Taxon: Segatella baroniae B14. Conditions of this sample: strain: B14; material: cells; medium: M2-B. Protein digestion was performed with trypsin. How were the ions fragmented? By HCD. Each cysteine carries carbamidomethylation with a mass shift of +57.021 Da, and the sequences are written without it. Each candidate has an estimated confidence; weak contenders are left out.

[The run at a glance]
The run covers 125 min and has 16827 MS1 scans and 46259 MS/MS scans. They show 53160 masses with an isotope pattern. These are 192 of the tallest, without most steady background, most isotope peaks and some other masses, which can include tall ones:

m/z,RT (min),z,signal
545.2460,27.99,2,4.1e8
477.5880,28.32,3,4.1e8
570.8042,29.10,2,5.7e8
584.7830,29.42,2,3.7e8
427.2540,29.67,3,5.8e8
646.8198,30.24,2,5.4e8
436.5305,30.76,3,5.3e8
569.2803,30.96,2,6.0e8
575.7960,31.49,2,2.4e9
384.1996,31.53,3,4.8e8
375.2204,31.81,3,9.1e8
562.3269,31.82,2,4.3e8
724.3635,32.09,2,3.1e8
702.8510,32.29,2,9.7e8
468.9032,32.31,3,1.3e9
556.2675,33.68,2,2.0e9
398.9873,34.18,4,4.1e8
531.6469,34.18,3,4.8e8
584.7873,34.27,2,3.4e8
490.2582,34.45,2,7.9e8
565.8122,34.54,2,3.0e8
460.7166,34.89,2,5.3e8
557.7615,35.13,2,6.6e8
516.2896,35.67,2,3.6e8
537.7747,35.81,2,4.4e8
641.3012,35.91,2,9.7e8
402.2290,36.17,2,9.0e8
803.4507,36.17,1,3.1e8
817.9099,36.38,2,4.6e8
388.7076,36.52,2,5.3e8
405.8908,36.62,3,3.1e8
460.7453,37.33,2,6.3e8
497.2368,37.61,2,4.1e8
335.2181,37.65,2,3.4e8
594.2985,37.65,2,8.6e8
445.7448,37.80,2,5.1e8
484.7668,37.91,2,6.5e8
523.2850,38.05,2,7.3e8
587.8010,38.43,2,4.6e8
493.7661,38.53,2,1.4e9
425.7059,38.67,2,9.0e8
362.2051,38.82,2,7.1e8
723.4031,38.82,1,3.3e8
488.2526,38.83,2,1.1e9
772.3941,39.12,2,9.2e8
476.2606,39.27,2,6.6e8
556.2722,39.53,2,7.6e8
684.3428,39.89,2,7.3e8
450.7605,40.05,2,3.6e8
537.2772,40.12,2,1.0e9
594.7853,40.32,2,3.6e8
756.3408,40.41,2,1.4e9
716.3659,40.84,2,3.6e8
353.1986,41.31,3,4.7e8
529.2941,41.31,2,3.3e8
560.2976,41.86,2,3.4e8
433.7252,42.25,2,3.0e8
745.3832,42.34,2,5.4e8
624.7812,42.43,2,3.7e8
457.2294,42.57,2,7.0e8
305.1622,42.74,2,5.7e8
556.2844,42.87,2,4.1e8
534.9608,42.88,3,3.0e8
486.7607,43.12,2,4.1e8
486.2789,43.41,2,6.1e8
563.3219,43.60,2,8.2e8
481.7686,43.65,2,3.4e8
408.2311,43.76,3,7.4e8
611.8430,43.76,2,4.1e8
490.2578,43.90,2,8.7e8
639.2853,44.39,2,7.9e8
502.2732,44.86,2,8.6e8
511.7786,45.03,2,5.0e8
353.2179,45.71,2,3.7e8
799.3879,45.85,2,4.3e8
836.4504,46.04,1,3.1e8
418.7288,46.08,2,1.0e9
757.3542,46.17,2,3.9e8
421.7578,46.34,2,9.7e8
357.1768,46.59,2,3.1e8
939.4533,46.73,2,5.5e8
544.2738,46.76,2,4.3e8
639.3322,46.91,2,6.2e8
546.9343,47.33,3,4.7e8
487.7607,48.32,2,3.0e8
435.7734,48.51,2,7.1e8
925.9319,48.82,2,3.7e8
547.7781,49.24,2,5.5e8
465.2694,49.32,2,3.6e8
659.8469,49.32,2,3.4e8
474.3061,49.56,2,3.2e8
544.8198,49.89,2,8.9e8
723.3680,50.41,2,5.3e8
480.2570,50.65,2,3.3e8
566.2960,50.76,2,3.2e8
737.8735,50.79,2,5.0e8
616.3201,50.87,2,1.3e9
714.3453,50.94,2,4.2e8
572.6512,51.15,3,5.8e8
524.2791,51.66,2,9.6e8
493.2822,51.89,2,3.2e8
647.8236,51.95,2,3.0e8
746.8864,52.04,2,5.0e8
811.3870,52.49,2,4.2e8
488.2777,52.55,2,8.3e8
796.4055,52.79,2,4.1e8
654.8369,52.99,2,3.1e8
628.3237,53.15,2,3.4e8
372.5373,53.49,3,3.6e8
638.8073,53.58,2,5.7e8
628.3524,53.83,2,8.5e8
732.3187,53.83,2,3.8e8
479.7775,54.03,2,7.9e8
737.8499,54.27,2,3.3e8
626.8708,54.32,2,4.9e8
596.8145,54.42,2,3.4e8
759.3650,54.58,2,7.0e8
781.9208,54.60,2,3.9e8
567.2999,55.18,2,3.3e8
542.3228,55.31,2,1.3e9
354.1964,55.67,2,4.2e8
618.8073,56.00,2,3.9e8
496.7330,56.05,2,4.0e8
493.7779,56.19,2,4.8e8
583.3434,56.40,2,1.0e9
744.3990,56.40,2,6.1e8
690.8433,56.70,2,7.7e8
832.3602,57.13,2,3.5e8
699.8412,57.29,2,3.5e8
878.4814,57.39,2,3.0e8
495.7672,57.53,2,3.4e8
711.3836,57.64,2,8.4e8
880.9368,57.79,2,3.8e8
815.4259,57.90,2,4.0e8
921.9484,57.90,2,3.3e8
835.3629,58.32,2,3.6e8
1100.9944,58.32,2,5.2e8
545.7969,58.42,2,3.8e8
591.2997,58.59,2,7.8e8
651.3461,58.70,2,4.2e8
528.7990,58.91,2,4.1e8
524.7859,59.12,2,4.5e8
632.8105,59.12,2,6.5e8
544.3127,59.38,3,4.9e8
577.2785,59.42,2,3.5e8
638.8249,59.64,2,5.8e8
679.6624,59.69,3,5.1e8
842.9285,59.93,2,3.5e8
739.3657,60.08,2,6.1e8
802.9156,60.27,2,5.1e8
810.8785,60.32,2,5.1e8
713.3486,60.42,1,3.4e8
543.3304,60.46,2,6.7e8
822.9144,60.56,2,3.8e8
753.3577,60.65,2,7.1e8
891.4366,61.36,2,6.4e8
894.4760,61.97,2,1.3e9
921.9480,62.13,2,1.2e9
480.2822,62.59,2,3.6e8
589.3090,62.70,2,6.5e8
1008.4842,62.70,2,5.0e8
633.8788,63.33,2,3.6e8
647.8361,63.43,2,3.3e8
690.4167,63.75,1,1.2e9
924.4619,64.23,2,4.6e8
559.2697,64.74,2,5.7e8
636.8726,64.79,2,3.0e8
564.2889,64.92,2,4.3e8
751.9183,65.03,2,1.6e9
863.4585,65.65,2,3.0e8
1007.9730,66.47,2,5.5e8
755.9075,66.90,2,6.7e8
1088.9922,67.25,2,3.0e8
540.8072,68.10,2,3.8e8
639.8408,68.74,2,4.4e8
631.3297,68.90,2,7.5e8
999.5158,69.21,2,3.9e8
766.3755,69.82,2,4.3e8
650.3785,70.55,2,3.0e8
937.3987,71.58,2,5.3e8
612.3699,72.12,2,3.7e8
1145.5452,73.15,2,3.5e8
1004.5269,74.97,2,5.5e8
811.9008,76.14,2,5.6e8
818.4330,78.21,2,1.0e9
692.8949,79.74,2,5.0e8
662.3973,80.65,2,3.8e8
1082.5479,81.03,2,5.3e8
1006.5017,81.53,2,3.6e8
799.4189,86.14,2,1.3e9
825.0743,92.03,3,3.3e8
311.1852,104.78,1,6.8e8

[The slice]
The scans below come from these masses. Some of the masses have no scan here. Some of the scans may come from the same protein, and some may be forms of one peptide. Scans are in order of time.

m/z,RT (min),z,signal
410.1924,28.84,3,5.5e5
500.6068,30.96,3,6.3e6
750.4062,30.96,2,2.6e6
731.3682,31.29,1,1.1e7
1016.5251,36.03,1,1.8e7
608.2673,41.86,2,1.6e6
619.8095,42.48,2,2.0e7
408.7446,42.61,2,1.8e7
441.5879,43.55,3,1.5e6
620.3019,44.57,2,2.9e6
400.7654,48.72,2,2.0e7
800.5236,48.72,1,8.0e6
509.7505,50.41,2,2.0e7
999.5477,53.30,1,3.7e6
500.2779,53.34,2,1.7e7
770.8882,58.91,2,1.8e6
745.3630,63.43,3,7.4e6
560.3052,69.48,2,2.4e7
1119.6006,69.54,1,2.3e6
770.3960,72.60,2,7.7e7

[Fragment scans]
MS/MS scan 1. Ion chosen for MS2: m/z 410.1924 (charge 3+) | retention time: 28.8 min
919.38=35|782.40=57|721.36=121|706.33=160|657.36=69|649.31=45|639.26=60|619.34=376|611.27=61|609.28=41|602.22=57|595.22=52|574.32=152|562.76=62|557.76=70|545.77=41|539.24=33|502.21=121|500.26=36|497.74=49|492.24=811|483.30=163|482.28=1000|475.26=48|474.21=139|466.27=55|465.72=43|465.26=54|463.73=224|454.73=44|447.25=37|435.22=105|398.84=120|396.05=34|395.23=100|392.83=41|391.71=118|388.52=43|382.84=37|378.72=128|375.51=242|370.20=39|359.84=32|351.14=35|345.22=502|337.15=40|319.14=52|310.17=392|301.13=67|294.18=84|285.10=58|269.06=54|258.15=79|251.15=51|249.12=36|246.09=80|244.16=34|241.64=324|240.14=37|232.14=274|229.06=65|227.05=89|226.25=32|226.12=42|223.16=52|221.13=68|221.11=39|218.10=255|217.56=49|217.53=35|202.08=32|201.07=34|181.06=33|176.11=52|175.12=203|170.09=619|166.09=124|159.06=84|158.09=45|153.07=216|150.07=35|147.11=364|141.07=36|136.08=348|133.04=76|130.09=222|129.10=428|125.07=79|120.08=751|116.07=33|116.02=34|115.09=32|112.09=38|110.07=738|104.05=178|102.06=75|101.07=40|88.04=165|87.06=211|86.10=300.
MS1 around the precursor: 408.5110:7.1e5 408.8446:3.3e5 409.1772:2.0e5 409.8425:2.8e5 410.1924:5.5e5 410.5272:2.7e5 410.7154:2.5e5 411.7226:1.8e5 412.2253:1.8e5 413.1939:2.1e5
Annotated peaks:
- y1 +R, 175.12
- y2 +G, 232.14
- y3 +L, 345.22
- y4 +H, 482.28
- y4^2, 241.64
- y5 +H, 619.34
- y5^2, 310.17
- y6^2 +Y, 391.71
- y7^2 +S, 435.22
- y8^2 +G, 463.73
- y9^2 +G, 492.24
- y10^2 +M, 557.76
- b2 +NM, 246.09
- y1-NH3, 158.09
- y4-NH3, 465.26
- y8-H2O^2, 454.73
- b2-NH3, 229.06
- b3-H2O, 285.10
- a1, 87.06
- a2, 218.10
- internal-GGS, 202.08
- internal-HL-CO, 223.16
- internal-HL, 251.15
- internal-YH, 301.13
- imm(L/I), 86.10
- imm(M), 104.05
- imm(H), 110.07
- imm(R-NH3), 112.09
- imm(Y), 136.08
Possible identities:
1) NMGGSYHHLGR (0.99)

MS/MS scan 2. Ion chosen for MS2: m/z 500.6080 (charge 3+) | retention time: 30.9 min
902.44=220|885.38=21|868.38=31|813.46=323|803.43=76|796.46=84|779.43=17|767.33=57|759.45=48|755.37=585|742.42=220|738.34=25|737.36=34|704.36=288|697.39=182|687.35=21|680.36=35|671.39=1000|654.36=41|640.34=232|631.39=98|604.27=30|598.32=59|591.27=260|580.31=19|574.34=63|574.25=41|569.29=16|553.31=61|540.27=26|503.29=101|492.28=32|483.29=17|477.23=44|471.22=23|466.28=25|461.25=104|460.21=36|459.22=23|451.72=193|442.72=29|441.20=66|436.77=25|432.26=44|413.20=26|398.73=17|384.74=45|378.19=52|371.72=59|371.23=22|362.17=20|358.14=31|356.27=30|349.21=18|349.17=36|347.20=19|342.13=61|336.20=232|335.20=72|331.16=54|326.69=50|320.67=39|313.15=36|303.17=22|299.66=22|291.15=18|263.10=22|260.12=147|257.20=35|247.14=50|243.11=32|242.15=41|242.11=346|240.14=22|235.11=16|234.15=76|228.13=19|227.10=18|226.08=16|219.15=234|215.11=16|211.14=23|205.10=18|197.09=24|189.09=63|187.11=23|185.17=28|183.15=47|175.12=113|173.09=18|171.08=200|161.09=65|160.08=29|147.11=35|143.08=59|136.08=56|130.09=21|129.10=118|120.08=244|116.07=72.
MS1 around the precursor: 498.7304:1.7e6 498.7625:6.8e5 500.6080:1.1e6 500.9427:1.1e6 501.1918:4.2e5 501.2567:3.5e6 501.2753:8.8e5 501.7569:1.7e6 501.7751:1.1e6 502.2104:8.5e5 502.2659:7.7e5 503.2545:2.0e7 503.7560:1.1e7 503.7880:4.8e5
Annotated peaks:
- y1 +K, 147.11
- y2 +S, 234.15
- y3 +D, 349.17
- y4 +Q, 477.23
- y5 +N, 591.27
- y6 +I, 704.36
- y7 +V, 803.43
- b2 +KK, 257.20
- b2^2, 129.10
- b4 +PE, 483.29
- b4^2, 242.15
- b5 +D, 598.32
- b5^2, 299.66
- b6 +V, 697.39
- b7 +V, 796.46
- b7^2, 398.73
- y1-NH3, 130.09
- y3-H2O, 331.16
- y4-H2O, 459.22
- y4-NH3, 460.21
- y5-NH3, 574.25
- b5-H2O, 580.31
- b5-NH3^2, 291.15
- b6-NH3, 680.36
- b7-NH3, 779.43
- b9-H2O^2, 503.29
- internal-PED, 342.13
- internal-NQD, 358.14
- internal-PEDV, 441.20
- internal-INQD, 471.22
- internal-PEDVV, 540.27
Possible identities:
1) KKPEDVVINQDSK (0.99)
Probably mixed in: VFDSSYKR, 2+, precursor 501.26. Ions: y1 175.12, b2 247.14, b3 362.17, y3 466.28, y4 553.31, y5 640.34, y6 755.37, y7 902.44

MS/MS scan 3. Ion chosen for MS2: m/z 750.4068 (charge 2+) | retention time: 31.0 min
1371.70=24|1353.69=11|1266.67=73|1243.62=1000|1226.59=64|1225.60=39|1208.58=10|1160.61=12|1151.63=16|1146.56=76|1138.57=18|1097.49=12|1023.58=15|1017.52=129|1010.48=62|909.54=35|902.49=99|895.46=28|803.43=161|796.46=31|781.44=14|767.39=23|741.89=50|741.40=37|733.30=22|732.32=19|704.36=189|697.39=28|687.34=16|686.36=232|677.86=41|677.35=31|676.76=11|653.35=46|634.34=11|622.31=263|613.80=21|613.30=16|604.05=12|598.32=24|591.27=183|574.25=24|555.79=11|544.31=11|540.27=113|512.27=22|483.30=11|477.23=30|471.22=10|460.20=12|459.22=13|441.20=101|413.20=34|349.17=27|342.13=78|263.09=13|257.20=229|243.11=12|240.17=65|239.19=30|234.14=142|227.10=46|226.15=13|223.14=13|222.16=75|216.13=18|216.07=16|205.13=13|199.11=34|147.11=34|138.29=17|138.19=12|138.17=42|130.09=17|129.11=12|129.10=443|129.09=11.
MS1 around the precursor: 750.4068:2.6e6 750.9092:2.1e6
Same neutral mass as scan 2, at another charge and at about the same time. Recurring here: that scan's b7, y1, y2, y3, y4, y5, y6 and y7.
Annotated peaks:
- y1 +K, 147.11
- y2 +S, 234.14
- y3 +D, 349.17
- y4 +Q, 477.23
- y5 +N, 591.27
- y6 +I, 704.36
- y7 +V, 803.43
- y8 +V, 902.49
- y9 +D, 1017.52
- y10 +E, 1146.56
- y11 +P, 1243.62
- y11^2, 622.31
- y12 +K, 1371.70
- y12^2, 686.36
- b2 +KK, 257.20
- b4 +PE, 483.30
- b5 +D, 598.32
- b6 +V, 697.39
- b7 +V, 796.46
- b8 +I, 909.54
- b9 +N, 1023.58
- b10 +Q, 1151.63
- b11 +D, 1266.67
- b12 +S, 1353.69
- b12^2, 677.35
- y1-H2O, 129.10
- y1-NH3, 130.09
- y2-H2O, 216.13
- y4-H2O, 459.22
- y4-NH3, 460.20
- y5-NH3, 574.25
- y6-NH3, 687.34
- y11-H2O, 1225.60
- y11-NH3, 1226.59
- y11-H2O^2, 613.30
- y11-NH3^2, 613.80
- b2-H2O, 239.19
- b2-NH3, 240.17
- precursor-H2O^2, 741.40
- precursor-NH3^2, 741.89
- internal-PE-CO, 199.11
- internal-KP, 226.15
- internal-PE, 227.10
- internal-NQ, 243.11
- internal-PED, 342.13
- internal-PEDV, 441.20
- internal-INQD, 471.22
- internal-PEDVV, 540.27
- internal-PEDVVI, 653.35
Possible identities:
1) KKPEDVVINQDSK (0.99)

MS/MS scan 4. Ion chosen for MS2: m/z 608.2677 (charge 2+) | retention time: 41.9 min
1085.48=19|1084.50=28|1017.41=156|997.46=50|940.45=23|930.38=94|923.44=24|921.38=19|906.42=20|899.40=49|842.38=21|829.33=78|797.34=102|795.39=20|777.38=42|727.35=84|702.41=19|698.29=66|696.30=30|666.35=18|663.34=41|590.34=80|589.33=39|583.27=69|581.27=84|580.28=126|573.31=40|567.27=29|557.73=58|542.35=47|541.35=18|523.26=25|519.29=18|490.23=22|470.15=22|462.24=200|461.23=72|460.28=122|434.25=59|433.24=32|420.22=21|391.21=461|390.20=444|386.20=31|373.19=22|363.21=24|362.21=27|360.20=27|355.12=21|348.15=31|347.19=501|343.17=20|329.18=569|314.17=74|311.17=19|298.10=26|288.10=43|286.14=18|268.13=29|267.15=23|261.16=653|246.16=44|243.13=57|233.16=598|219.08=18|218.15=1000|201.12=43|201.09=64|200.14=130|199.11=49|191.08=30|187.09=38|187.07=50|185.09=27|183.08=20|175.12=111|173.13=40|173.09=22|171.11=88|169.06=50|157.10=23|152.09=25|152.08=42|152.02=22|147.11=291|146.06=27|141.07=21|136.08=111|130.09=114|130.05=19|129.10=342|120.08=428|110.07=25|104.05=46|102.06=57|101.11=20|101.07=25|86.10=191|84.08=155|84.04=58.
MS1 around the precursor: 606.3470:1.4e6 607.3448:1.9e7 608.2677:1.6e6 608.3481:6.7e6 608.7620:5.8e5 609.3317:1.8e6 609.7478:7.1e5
Annotated peaks:
- y1 +R, 175.12
- y4 +YQD, 581.27
- y5 +D, 696.30
- y6 +T, 797.34
- y8 +SI, 997.46
- y9 +S, 1084.50
- b2 +MS, 219.08
- y8-H2O^2, 490.23
- b3-H2O, 288.10
- a2, 191.08
- imm(Q-NH3), 84.04
- imm(L/I), 86.10
- imm(Q), 101.07
- imm(M), 104.05
- imm(Y), 136.08
Possible identities:
1) MSSITDYQDR (0.90)
Probably mixed in: TPSTMDNMYR, 2+, precursor 608.26. Ions: b2 199.11, b3 286.14, y4 583.27, y5 698.29, y6 829.33, y7 930.38, y8 1017.41

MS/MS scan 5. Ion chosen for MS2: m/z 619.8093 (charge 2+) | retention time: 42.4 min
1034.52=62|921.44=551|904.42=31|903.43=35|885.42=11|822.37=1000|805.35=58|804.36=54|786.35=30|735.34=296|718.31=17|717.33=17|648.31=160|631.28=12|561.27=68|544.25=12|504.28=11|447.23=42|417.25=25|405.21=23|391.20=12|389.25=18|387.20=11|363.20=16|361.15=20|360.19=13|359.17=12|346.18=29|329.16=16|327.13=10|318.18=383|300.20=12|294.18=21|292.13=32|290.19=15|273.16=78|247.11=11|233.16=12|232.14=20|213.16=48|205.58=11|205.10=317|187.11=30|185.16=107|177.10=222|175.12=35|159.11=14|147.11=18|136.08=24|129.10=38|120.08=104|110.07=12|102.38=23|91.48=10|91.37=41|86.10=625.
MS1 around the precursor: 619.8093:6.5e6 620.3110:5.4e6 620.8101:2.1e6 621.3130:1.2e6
Annotated peaks:
- y1 +R, 175.12
- y2 +G, 232.14
- y3 +N, 346.18
- y4 +T, 447.23
- y5 +N, 561.27
- y6 +S, 648.31
- y7 +S, 735.34
- y8 +S, 822.37
- y9 +V, 921.44
- y10 +I, 1034.52
- b2 +GF, 205.10
- b3 +I, 318.18
- b4 +V, 417.25
- b5 +S, 504.28
- y3-NH3, 329.16
- y5-NH3, 544.25
- y6-NH3, 631.28
- y7-H2O, 717.33
- y7-NH3, 718.31
- y7-H2O^2, 359.17
- y8-H2O, 804.36
- y8-NH3, 805.35
- y9-H2O, 903.43
- y9-NH3, 904.42
- a2, 177.10
- a3, 290.19
- a4, 389.25
- internal-VS-CO, 159.11
- internal-IV-CO, 185.16
- internal-VS, 187.11
- internal-IV, 213.16
- imm(L/I), 86.10
- imm(F), 120.08
Possible identities:
1) GFIVSSSNTNGR (0.99)

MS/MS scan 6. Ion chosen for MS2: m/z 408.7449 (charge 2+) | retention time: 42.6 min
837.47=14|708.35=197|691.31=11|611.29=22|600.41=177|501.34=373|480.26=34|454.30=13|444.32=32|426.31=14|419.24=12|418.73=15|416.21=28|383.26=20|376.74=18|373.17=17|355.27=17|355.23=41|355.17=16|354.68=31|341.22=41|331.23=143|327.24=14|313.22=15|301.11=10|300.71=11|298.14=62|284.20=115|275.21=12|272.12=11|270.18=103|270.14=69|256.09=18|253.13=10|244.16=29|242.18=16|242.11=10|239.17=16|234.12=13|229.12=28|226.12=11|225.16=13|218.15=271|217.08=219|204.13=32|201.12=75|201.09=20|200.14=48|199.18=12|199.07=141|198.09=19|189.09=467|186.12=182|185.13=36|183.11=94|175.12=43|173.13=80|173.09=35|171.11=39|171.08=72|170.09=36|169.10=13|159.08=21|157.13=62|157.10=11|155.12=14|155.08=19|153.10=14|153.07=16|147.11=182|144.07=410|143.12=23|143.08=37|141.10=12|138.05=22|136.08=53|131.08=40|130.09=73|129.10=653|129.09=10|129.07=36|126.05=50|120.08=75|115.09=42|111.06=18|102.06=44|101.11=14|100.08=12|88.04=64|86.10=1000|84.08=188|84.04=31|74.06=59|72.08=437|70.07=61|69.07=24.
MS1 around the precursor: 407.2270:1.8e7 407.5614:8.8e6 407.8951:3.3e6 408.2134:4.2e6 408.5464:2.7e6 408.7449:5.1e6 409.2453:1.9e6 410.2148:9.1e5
Annotated peaks:
- y1 +K, 147.11
- y2 +A, 218.15
- y3 +I, 331.23
- y4 +I, 444.32
- y5 +G, 501.34
- y6 +V, 600.41
- y6^2, 300.71
- b2 +DT, 217.08
- b4 +VG, 373.17
- y1-H2O, 129.10
- y1-NH3, 130.09
- y2-H2O, 200.14
- y2-NH3, 201.12
- y3-H2O, 313.22
- y4-H2O, 426.31
- b2-H2O, 199.07
- b3-H2O, 298.14
- a1, 88.04
- a2, 189.09
- internal-GI-CO, 143.12
- internal-VG, 157.10
- internal-IA-CO, 157.13
- internal-GI, 171.11
- internal-IA, 185.13
- internal-VGI, 270.18
- internal-GII, 284.20
- internal-GIIA, 355.23
- internal-VGII, 383.26
- imm(V), 72.08
- imm(T), 74.06
- imm(K-NH3), 84.08
- imm(L/I), 86.10
- imm(K), 101.11
Possible identities:
1) DTVGIIAK (0.99)

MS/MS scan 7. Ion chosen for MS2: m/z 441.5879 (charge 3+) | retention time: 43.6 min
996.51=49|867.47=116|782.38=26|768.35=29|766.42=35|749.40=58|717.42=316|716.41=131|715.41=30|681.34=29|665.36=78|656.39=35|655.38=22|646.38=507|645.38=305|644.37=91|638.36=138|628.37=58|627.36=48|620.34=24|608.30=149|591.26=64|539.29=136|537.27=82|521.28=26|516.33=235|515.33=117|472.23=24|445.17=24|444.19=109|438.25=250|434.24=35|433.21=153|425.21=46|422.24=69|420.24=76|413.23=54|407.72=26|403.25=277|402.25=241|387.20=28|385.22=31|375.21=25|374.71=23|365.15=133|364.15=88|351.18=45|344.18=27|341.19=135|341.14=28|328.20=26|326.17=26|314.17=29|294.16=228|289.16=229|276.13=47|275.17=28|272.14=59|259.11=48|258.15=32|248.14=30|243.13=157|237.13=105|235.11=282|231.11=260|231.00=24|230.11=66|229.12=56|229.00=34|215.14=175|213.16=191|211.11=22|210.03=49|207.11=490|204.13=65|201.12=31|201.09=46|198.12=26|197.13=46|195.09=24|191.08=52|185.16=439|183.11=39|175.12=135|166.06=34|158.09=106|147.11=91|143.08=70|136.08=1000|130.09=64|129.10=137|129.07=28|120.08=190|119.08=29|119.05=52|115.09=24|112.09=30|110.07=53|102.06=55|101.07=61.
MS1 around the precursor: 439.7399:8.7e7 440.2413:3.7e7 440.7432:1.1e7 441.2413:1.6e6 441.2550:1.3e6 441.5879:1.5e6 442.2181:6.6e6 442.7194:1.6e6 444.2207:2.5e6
Annotated peaks:
- y1 +K, 147.11
- y2 +G, 204.13
- y3 +H, 341.19
- y4 +P, 438.25
- y5 +T, 539.29
- y6 +V, 638.36
- y7 +Q, 766.42
- y8 +T, 867.47
- y8^2, 434.24
- y9 +E, 996.51
- b2 +IV, 213.16
- y1-H2O, 129.10
- y1-NH3, 130.09
- y4-H2O, 420.24
- y5-H2O, 521.28
- y7-NH3, 749.40
- y7-H2O^2, 374.71
- a2, 185.16
- imm(Q), 101.07
- imm(E), 102.06
- imm(H), 110.07
- y7-H2O^2 13C, 375.21
Possible identities:
1) IVLETQVTPHGK at M+1 (0.99)

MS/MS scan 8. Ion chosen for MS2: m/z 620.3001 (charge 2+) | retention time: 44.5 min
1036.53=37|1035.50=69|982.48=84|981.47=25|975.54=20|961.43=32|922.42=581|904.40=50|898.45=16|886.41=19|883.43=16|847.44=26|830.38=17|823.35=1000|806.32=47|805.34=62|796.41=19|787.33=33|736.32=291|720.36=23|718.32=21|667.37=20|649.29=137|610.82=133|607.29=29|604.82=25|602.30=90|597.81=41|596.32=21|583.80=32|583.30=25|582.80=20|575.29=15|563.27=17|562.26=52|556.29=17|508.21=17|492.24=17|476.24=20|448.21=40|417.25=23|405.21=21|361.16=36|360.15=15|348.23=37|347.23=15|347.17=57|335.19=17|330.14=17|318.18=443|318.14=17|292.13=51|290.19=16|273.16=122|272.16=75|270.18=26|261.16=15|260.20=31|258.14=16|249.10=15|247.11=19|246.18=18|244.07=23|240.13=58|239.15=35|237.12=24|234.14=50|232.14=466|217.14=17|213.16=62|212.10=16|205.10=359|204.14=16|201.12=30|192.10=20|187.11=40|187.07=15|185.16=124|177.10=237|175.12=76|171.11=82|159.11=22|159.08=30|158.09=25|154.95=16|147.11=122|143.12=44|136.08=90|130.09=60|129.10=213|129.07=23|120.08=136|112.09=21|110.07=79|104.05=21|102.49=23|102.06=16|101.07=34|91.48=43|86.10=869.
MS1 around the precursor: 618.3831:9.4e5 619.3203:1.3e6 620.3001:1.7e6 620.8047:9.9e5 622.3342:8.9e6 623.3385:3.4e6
Relative to scan 5, the neutral mass is about 0.98 Da heavier. Shared peaks include that scan's b2, b3, b4, y1 and y2. Shifted by that mass: that scan's y3 to 347.17, y4 to 448.21, y5 to 562.26, y6 to 649.29, y7 to 736.32.
Annotated peaks:
- y1 +R, 175.12
- y2 +G, 232.14
- y3 +N(deam), 347.17
- y4 +T, 448.21
- y5 +N, 562.26
- y6 +S, 649.29
- y7 +S, 736.32
- y8 +S, 823.35
- y9 +V, 922.42
- y10 +I, 1035.50
- b2 +GF, 205.10
- b3 +I, 318.18
- b4 +V, 417.25
- y1-NH3, 158.09
- y3-NH3, 330.14
- y7-H2O, 718.32
- y7-NH3^2, 360.15
- y8-H2O, 805.34
- y8-NH3, 806.32
- a2, 177.10
- a3, 290.19
- internal-VS-CO, 159.11
- internal-IV-CO, 185.16
- internal-VS, 187.11
- internal-IV, 213.16
- internal-FI, 261.16
- imm(L/I), 86.10
- imm(R-NH3), 112.09
- imm(F), 120.08
Possible identities:
1) GFIVSSSNTN(deam)GR (0.99)

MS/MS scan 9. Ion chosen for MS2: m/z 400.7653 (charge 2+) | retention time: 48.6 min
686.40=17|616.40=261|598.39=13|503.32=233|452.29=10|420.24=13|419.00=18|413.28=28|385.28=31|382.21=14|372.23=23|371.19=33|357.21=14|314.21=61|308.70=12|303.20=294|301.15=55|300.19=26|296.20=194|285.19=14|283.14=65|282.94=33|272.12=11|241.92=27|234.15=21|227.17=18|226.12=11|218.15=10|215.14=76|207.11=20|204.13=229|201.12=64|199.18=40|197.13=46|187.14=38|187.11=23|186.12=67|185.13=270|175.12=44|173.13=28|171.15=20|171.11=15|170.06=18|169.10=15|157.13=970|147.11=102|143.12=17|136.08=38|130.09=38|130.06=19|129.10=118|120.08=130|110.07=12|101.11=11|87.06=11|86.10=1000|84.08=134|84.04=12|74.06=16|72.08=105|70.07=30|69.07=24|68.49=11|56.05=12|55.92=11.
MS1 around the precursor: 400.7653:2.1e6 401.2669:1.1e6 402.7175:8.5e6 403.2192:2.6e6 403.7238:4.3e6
Annotated peaks:
- y1 +K, 147.11
- y2 +G, 204.13
- y3 +V, 303.20
- y5 +TV, 503.32
- y6 +I, 616.40
- y6^2, 308.70
- b2 +AI, 185.13
- y1-H2O, 129.10
- y1-NH3, 130.09
- y2-H2O, 186.12
- y2-NH3, 187.11
- y3-H2O, 285.19
- y6-H2O, 598.39
- y6-NH3^2, 300.19
- a2, 157.13
- internal-TV-CO, 173.13
- internal-IT-CO, 187.14
- internal-IT-H2O, 197.13
- internal-II-CO, 199.18
- internal-TV, 201.12
- internal-IT, 215.14
- internal-II, 227.17
- internal-ITV-H2O, 296.20
- internal-ITV, 314.21
- internal-TVVG, 357.21
- internal-ITVV, 413.28
- imm(V), 72.08
- imm(T), 74.06
- imm(K-NH3), 84.08
- imm(L/I), 86.10
- imm(K), 101.11
Possible identities:
1) AIITVVGK (0.98)

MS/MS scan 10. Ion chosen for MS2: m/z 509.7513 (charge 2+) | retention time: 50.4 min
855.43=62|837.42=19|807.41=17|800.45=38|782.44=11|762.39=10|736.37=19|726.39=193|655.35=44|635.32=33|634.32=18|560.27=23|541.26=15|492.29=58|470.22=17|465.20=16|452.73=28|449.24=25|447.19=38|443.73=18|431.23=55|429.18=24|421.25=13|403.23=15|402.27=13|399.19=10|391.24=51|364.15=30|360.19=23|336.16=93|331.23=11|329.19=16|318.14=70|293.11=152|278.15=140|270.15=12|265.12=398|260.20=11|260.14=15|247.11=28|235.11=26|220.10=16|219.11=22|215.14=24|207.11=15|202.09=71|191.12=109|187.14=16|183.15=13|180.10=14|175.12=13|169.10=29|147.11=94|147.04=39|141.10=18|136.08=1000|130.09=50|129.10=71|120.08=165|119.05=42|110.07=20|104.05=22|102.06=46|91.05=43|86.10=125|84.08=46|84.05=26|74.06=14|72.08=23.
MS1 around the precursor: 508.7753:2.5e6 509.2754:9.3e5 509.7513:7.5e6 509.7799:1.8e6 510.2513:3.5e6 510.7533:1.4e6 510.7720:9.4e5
Annotated peaks:
- y1 +K, 147.11
- y2 +M, 278.15
- y3 +I, 391.24
- y4 +T, 492.29
- y5 +Y, 655.35
- y6 +A, 726.39
- y7 +E, 855.43
- b2 +YE, 293.11
- b3 +A, 364.15
- y1-H2O, 129.10
- y1-NH3, 130.09
- y2-H2O, 260.14
- y7-H2O, 837.42
- a2, 265.12
- a3, 336.16
- internal-TI-CO, 187.14
- internal-AY-CO, 207.11
- internal-TI, 215.14
- internal-AY, 235.11
- internal-AYTI, 449.24
- internal-EAYT, 465.20
- imm(T), 74.06
- imm(E-H2O), 84.05
- imm(K-NH3), 84.08
- imm(L/I), 86.10
- imm(E), 102.06
- imm(M), 104.05
- imm(Y), 136.08
Possible identities:
1) YEAYTIMK (0.99)

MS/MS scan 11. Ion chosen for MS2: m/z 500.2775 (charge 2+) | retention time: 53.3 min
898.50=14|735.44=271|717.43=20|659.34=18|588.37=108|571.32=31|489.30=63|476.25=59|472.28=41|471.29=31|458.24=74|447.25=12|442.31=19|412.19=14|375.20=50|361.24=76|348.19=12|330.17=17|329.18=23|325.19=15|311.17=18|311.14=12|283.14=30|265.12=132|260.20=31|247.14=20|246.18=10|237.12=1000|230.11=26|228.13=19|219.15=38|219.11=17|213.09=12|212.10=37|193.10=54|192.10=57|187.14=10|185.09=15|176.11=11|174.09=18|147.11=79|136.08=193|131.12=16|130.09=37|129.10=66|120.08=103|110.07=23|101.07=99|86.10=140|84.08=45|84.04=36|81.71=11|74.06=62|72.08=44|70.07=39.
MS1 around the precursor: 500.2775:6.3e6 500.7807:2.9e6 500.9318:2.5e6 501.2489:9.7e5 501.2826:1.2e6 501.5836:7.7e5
Annotated peaks:
- y1 +K, 147.11
- y2 +I, 260.20
- y3 +T, 361.24
- y4 +Q, 489.30
- y5 +V, 588.37
- y6 +F, 735.44
- y7 +Y, 898.50
- b2 +TY, 265.12
- b3 +F, 412.19
- y1-H2O, 129.10
- y1-NH3, 130.09
- y4-H2O, 471.29
- y4-NH3, 472.28
- y6-H2O, 717.43
- a1, 74.06
- a2, 237.12
- internal-QT-H2O, 212.10
- internal-FV-CO, 219.15
- internal-VQ, 228.13
- internal-QT, 230.11
- internal-FV, 247.14
- internal-YF-CO, 283.14
- internal-YF, 311.14
- internal-VQT-H2O, 311.17
- internal-VQT, 329.18
- internal-FVQ, 375.20
- internal-FVQT, 476.25
- imm(V), 72.08
- imm(Q-NH3), 84.04
- imm(K-NH3), 84.08
- imm(L/I), 86.10
- imm(Q), 101.07
- imm(F), 120.08
- imm(Y), 136.08
Possible identities:
1) TYFVQTIK (0.99)

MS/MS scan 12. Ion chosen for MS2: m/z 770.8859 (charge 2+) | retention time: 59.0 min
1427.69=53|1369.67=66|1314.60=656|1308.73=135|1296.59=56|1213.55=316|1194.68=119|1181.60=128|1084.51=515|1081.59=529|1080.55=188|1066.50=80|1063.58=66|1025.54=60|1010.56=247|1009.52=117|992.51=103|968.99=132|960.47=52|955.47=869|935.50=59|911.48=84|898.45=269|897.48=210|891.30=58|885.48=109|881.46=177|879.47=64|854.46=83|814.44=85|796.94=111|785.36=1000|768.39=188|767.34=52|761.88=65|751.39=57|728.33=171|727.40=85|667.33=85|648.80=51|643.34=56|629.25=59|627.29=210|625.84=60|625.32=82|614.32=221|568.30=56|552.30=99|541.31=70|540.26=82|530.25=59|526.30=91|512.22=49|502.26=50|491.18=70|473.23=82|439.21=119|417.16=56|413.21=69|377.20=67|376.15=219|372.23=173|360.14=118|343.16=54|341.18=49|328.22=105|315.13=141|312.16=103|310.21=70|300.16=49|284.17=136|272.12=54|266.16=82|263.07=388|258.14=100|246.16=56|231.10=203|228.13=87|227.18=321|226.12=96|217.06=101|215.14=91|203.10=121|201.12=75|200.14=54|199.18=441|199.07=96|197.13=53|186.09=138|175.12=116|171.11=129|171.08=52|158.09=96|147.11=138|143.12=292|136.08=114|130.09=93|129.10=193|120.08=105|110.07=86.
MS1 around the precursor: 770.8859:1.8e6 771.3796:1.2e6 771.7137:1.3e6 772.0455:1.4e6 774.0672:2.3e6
Annotated peaks:
- y1 +R, 175.12
- y2 +A, 246.16
- y3 +M, 377.20
- y4 +Y, 540.26
- y5 +S, 627.29
- y7 +GT, 785.36
- y8 +L, 898.45
- y9 +G, 955.47
- y10 +E, 1084.51
- y11 +E, 1213.55
- y12 +T, 1314.60
- y13 +L, 1427.69
- b2 +IL, 227.18
- b3 +T, 328.22
- y1-NH3, 158.09
- y10-H2O, 1066.50
- y12-H2O, 1296.59
- y12-H2O^2, 648.80
- b3-H2O, 310.21
- b5-H2O, 568.30
- b6-H2O, 625.32
- a2, 199.18
- precursor-H2O^2, 761.88
- internal-GL-CO, 143.12
- internal-GL, 171.11
- internal-LT-H2O, 197.13
- internal-TE-CO, 203.10
- internal-LT, 215.14
- internal-GLG, 228.13
- internal-TE, 231.10
- internal-EGL, 300.16
- internal-TEE, 360.14
- internal-TEEG, 417.16
- imm(Y), 136.08
Possible identities:
1) ILTEEGLGTSYMAR (0.99)
Probably mixed in: M(ox)DLDNDGNLNIAIENKLEHK, 3+, precursor 771.38. Ions: y1 147.11, b2 263.07, y2 284.17, b3 376.15, y3 413.21, b4 491.18, y4 526.30, y7 897.48, y8 1010.56, y9 1081.59, y10 1194.68, y11 1308.73

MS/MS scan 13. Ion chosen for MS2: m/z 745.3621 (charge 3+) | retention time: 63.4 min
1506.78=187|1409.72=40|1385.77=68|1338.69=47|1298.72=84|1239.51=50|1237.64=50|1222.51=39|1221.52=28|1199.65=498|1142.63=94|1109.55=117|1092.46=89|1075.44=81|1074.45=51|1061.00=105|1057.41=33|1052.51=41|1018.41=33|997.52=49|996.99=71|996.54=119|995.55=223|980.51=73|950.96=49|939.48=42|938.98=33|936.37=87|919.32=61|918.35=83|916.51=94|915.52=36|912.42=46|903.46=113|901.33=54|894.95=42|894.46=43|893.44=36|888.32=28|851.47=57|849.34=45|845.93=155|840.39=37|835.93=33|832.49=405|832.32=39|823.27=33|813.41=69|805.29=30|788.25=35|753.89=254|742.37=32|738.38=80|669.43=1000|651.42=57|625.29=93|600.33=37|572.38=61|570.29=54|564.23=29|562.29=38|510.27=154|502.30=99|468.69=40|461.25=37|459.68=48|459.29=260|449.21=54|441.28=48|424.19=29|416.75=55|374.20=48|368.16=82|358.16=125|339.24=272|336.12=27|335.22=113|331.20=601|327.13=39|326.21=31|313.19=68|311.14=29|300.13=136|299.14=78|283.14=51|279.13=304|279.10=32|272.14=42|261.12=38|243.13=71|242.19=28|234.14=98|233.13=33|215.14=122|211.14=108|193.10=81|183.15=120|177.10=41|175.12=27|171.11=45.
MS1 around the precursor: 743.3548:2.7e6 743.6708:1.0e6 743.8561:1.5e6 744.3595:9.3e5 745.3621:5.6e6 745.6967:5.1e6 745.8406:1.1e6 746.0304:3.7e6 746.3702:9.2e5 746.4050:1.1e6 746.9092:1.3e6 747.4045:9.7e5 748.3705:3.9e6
Annotated peaks:
- y2 +SK, 234.14
- y3 +P, 331.20
- y4 +K, 459.29
- y5 +I, 572.38
- y6 +P, 669.43
- y6^2, 335.22
- y7 +Y, 832.49
- y7^2, 416.75
- y8 +Y, 995.55
- y9 +F, 1142.63
- y10 +G, 1199.65
- y10^2, 600.33
- y11 +V, 1298.72
- y15^2, 835.93
- y16^2 +D, 893.44
- y17^2 +D, 950.96
- y19^2 +GY, 1061.00
- b2 +IG, 171.11
- b4 +YD, 449.21
- b5 +D, 564.23
- b8 +NGN, 849.34
- b9 +S, 936.37
- b11 +VG, 1092.46
- y3-H2O, 313.19
- y4-H2O, 441.28
- y6-H2O, 651.42
- y6-H2O^2, 326.21
- b8-NH3, 832.32
- b10-NH3, 1018.41
- b11-H2O, 1074.45
- b11-NH3, 1075.44
- b12-H2O, 1221.52
- b12-NH3, 1222.51
- internal-PI-CO, 183.15
- internal-PI, 211.14
- internal-YP-CO, 233.13
- internal-IK, 242.19
- internal-YP, 261.12
- internal-YD, 279.10
- internal-FY-CO, 283.14
- internal-YY-CO, 299.14
- internal-FY, 311.14
- internal-YY, 327.13
- internal-GYD, 336.12
- internal-PIK, 339.24
- internal-GFY, 368.16
- internal-YPI, 374.20
- internal-YYP, 424.19
- internal-YPIK, 502.30
Possible identities:
1) IGYDDNGNSVGFYYPIKPSK (0.99)

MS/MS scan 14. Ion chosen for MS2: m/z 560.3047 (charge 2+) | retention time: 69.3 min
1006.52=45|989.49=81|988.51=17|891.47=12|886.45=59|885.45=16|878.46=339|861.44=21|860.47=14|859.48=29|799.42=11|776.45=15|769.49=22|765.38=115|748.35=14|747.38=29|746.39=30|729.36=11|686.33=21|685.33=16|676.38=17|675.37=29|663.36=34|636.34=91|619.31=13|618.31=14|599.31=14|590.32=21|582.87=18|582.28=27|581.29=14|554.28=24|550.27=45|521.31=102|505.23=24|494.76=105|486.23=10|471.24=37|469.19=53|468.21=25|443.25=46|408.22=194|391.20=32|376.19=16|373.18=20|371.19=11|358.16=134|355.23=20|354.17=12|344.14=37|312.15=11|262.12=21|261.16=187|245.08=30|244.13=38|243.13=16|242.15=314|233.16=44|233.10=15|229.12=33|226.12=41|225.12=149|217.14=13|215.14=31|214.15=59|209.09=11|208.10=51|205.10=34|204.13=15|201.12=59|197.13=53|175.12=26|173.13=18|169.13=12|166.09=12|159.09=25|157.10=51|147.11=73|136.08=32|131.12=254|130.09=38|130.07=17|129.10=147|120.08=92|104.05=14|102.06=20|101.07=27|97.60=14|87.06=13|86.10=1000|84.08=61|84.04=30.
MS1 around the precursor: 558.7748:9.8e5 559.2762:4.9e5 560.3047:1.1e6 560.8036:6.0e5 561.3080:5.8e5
Annotated peaks:
- y1 +K, 147.11
- y2 +N, 261.16
- y3 +F, 408.22
- y4 +I, 521.31
- y5 +D, 636.34
- y6 +E, 765.38
- y7 +L, 878.46
- y8 +Q, 1006.52
- b2 +IQ, 242.15
- b3 +L, 355.23
- b5 +ED, 599.31
- y1-H2O, 129.10
- y1-NH3, 130.09
- y2-NH3, 244.13
- y3-NH3, 391.20
- y5-NH3, 619.31
- y6-NH3, 748.35
- y7-NH3, 861.44
- y8-H2O, 988.51
- y8-NH3, 989.49
- y8-H2O^2, 494.76
- b2-NH3, 225.12
- b5-H2O, 581.29
- b5-NH3, 582.28
- a2, 214.15
- internal-DI-CO, 201.12
- internal-LE-CO, 215.14
- internal-DI, 229.12
- internal-LE, 243.13
- internal-ED, 245.08
- internal-FN, 262.12
- internal-LED, 358.16
- internal-QLE, 371.19
- internal-DIF, 376.19
- internal-LEDI, 471.24
- internal-EDIF, 505.23
- imm(E-H2O), 84.04
- imm(K-NH3), 84.08
- imm(L/I), 86.10
- imm(N), 87.06
- imm(Q), 101.07
- imm(E), 102.06
- imm(F), 120.08
Possible identities:
1) IQLEDIFNK (0.99)

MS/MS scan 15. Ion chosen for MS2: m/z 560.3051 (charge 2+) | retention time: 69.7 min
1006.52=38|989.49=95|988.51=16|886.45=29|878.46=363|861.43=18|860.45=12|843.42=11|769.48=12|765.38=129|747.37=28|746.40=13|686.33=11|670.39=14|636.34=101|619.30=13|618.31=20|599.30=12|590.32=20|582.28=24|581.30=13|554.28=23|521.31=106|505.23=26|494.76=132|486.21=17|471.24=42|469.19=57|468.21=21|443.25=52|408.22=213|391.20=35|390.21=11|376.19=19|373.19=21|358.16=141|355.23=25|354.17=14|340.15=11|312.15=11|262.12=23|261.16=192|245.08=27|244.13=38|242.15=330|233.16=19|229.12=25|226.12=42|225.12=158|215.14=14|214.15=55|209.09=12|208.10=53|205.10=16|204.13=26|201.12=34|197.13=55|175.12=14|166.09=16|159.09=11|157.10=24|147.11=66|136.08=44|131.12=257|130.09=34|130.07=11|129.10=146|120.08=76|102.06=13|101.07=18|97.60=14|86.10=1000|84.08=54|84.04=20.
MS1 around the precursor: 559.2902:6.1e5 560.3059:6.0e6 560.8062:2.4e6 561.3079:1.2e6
Same precursor as scan 14 and at about the same time. Recurring here: that scan's y1, y2, y3, y4, y5, y6, y7 and y8.
Annotated peaks:
- y1 +K, 147.11
- y2 +N, 261.16
- y3 +F, 408.22
- y4 +I, 521.31
- y5 +D, 636.34
- y6 +E, 765.38
- y7 +L, 878.46
- y8 +Q, 1006.52
- b2 +IQ, 242.15
- b3 +L, 355.23
- b5 +ED, 599.30
- y1-H2O, 129.10
- y1-NH3, 130.09
- y2-NH3, 244.13
- y3-NH3, 391.20
- y5-NH3, 619.30
- y6-H2O, 747.37
- y7-H2O, 860.45
- y7-NH3, 861.43
- y8-H2O, 988.51
- y8-NH3, 989.49
- y8-H2O^2, 494.76
- b2-NH3, 225.12
- b5-NH3, 582.28
- a2, 214.15
- internal-DI-CO, 201.12
- internal-DI, 229.12
- internal-ED, 245.08
- internal-FN, 262.12
- internal-LED-H2O, 340.15
- internal-LED, 358.16
- internal-DIF, 376.19
- internal-LEDI, 471.24
- internal-EDIF, 505.23
- imm(E-H2O), 84.04
- imm(K-NH3), 84.08
- imm(L/I), 86.10
- imm(Q), 101.07
- imm(E), 102.06
- imm(F), 120.08
Possible identities:
1) IQLEDIFNK (0.99)

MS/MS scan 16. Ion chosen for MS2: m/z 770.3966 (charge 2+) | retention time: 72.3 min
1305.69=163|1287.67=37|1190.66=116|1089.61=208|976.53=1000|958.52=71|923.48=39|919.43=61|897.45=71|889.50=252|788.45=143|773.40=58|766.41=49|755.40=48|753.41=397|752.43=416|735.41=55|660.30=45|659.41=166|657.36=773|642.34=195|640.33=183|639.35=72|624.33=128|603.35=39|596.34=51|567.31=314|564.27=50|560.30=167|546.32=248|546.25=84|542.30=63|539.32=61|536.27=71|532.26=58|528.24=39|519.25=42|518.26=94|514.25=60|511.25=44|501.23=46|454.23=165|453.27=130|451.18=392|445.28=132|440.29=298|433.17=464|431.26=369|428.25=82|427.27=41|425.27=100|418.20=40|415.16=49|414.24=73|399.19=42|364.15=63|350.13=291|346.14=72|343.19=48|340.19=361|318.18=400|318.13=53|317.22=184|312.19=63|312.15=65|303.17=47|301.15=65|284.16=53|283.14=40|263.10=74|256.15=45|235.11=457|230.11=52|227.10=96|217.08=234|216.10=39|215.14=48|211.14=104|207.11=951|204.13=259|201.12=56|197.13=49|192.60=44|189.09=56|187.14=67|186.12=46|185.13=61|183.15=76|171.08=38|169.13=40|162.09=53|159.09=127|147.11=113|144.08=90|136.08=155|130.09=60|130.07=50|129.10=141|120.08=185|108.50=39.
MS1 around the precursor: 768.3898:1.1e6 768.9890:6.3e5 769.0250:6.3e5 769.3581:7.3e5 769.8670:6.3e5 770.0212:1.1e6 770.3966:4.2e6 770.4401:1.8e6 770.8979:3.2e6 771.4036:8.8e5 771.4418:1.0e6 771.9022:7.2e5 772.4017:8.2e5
Annotated peaks:
- y1 +K, 147.11
- y2 +G, 204.13
- y3 +L, 317.22
- y4 +Q, 445.28
- y5 +T, 546.32
- y6 +L, 659.41
- y7 +E, 788.45
- y8 +T, 889.50
- y9 +S, 976.53
- y10 +I, 1089.61
- y11 +T, 1190.66
- y12 +D, 1305.69
- b2 +SF, 235.11
- b3 +D, 350.13
- b4 +T, 451.18
- b5 +I, 564.27
- y1-H2O, 129.10
- y1-NH3, 130.09
- y2-H2O, 186.12
- y4-NH3, 428.25
- y9-H2O, 958.52
- y12-H2O, 1287.67
- b4-H2O, 433.17
- b5-H2O, 546.25
- a2, 207.11
- a5, 536.27
- internal-ST-H2O, 171.08
- internal-TI-CO, 187.14
- internal-ST, 189.09
- internal-TI-H2O, 197.13
- internal-IS, 201.12
- internal-TI, 215.14
- internal-DT, 217.08
- internal-TQ, 230.11
- internal-FD, 263.10
- internal-STE, 318.13
- internal-LTQ, 343.19
- internal-FDT-H2O, 346.14
- internal-FDT, 364.15
- imm(F), 120.08
Possible identities:
1) SFDTISTELTQLGK (0.99)
Probably mixed in: LAEYSSSADSDPWMYYPPVK, 3+, precursor 769.35. Ions: b2 185.13, y4 440.29, y5 603.35, y6 766.41, y7 897.45

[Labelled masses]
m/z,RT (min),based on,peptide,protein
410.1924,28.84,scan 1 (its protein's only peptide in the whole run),NMGGSYHHLGR,Xylosidase/arabinosidase (D8E082) (rests on one peptide)
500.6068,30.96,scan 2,KKPEDVVINQDSK,Putative lipoprotein (D8DU20)
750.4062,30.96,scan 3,KKPEDVVINQDSK,Putative lipoprotein (D8DU20)
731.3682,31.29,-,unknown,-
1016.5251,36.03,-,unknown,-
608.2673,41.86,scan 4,MSSITDYQDR,fabHA
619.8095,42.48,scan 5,GFIVSSSNTNGR,Putative lipoprotein (D8DU20)
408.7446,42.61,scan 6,DTVGIIAK,UPF0237 protein PBR_1954 (D8DWC4)
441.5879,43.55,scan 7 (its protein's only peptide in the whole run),IVLETQVTPHGK at M+1,Xylosidase/arabinosidase (D8E082) (rests on one peptide)
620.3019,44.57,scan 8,GFIVSSSNTN(deam)GR,Putative lipoprotein (D8DU20)
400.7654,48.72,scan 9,AIITVVGK,UPF0237 protein PBR_1954 (D8DWC4)
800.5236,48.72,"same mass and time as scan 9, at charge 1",AIITVVGK,UPF0237 protein PBR_1954 (D8DWC4)
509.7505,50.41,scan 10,YEAYTIMK,Putative lipoprotein (D8DU20)
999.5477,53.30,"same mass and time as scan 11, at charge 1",TYFVQTIK,Putative lipoprotein (D8DU20)
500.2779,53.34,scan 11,TYFVQTIK,Putative lipoprotein (D8DU20)
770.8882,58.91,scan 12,ILTEEGLGTSYMAR,fabHA
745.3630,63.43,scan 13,IGYDDNGNSVGFYYPIKPSK,Putative lipoprotein (D8DU20)
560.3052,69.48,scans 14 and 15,IQLEDIFNK,UPF0237 protein PBR_1954 (D8DWC4)
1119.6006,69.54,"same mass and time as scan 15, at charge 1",IQLEDIFNK,UPF0237 protein PBR_1954 (D8DWC4)
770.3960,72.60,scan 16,SFDTISTELTQLGK,UPF0237 protein PBR_1954 (D8DWC4)

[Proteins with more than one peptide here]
- Scans 1 and 7: 2 peptides of Xylosidase/arabinosidase (PBR_0307, D8E082, Segatella baroniae). These scans cover residues 274-284 and 384-395 of its 517 residues.
- Scans 2, 3, 5, 8, 10, 11 and 13: 5 peptides of Putative lipoprotein (PBR_1580, D8DU20, Segatella baroniae). These scans cover residues 59-71, 105-112, 148-167 and 169-188 of its 200 residues.
- Scans 4 and 12: 2 peptides of Beta-ketoacyl-[acyl-carrier-protein] synthase III (fabHA, D8DVJ0, Segatella baroniae). These scans cover residues 48-61 and 147-156 of its 340 residues.
- Scans 6, 9, 14, 15 and 16: 4 peptides of UPF0237 protein PBR_1954 (PBR_1954, D8DWC4, Segatella baroniae). These scans cover residues 4-19, 57-70 and 78-86 of its 90 residues.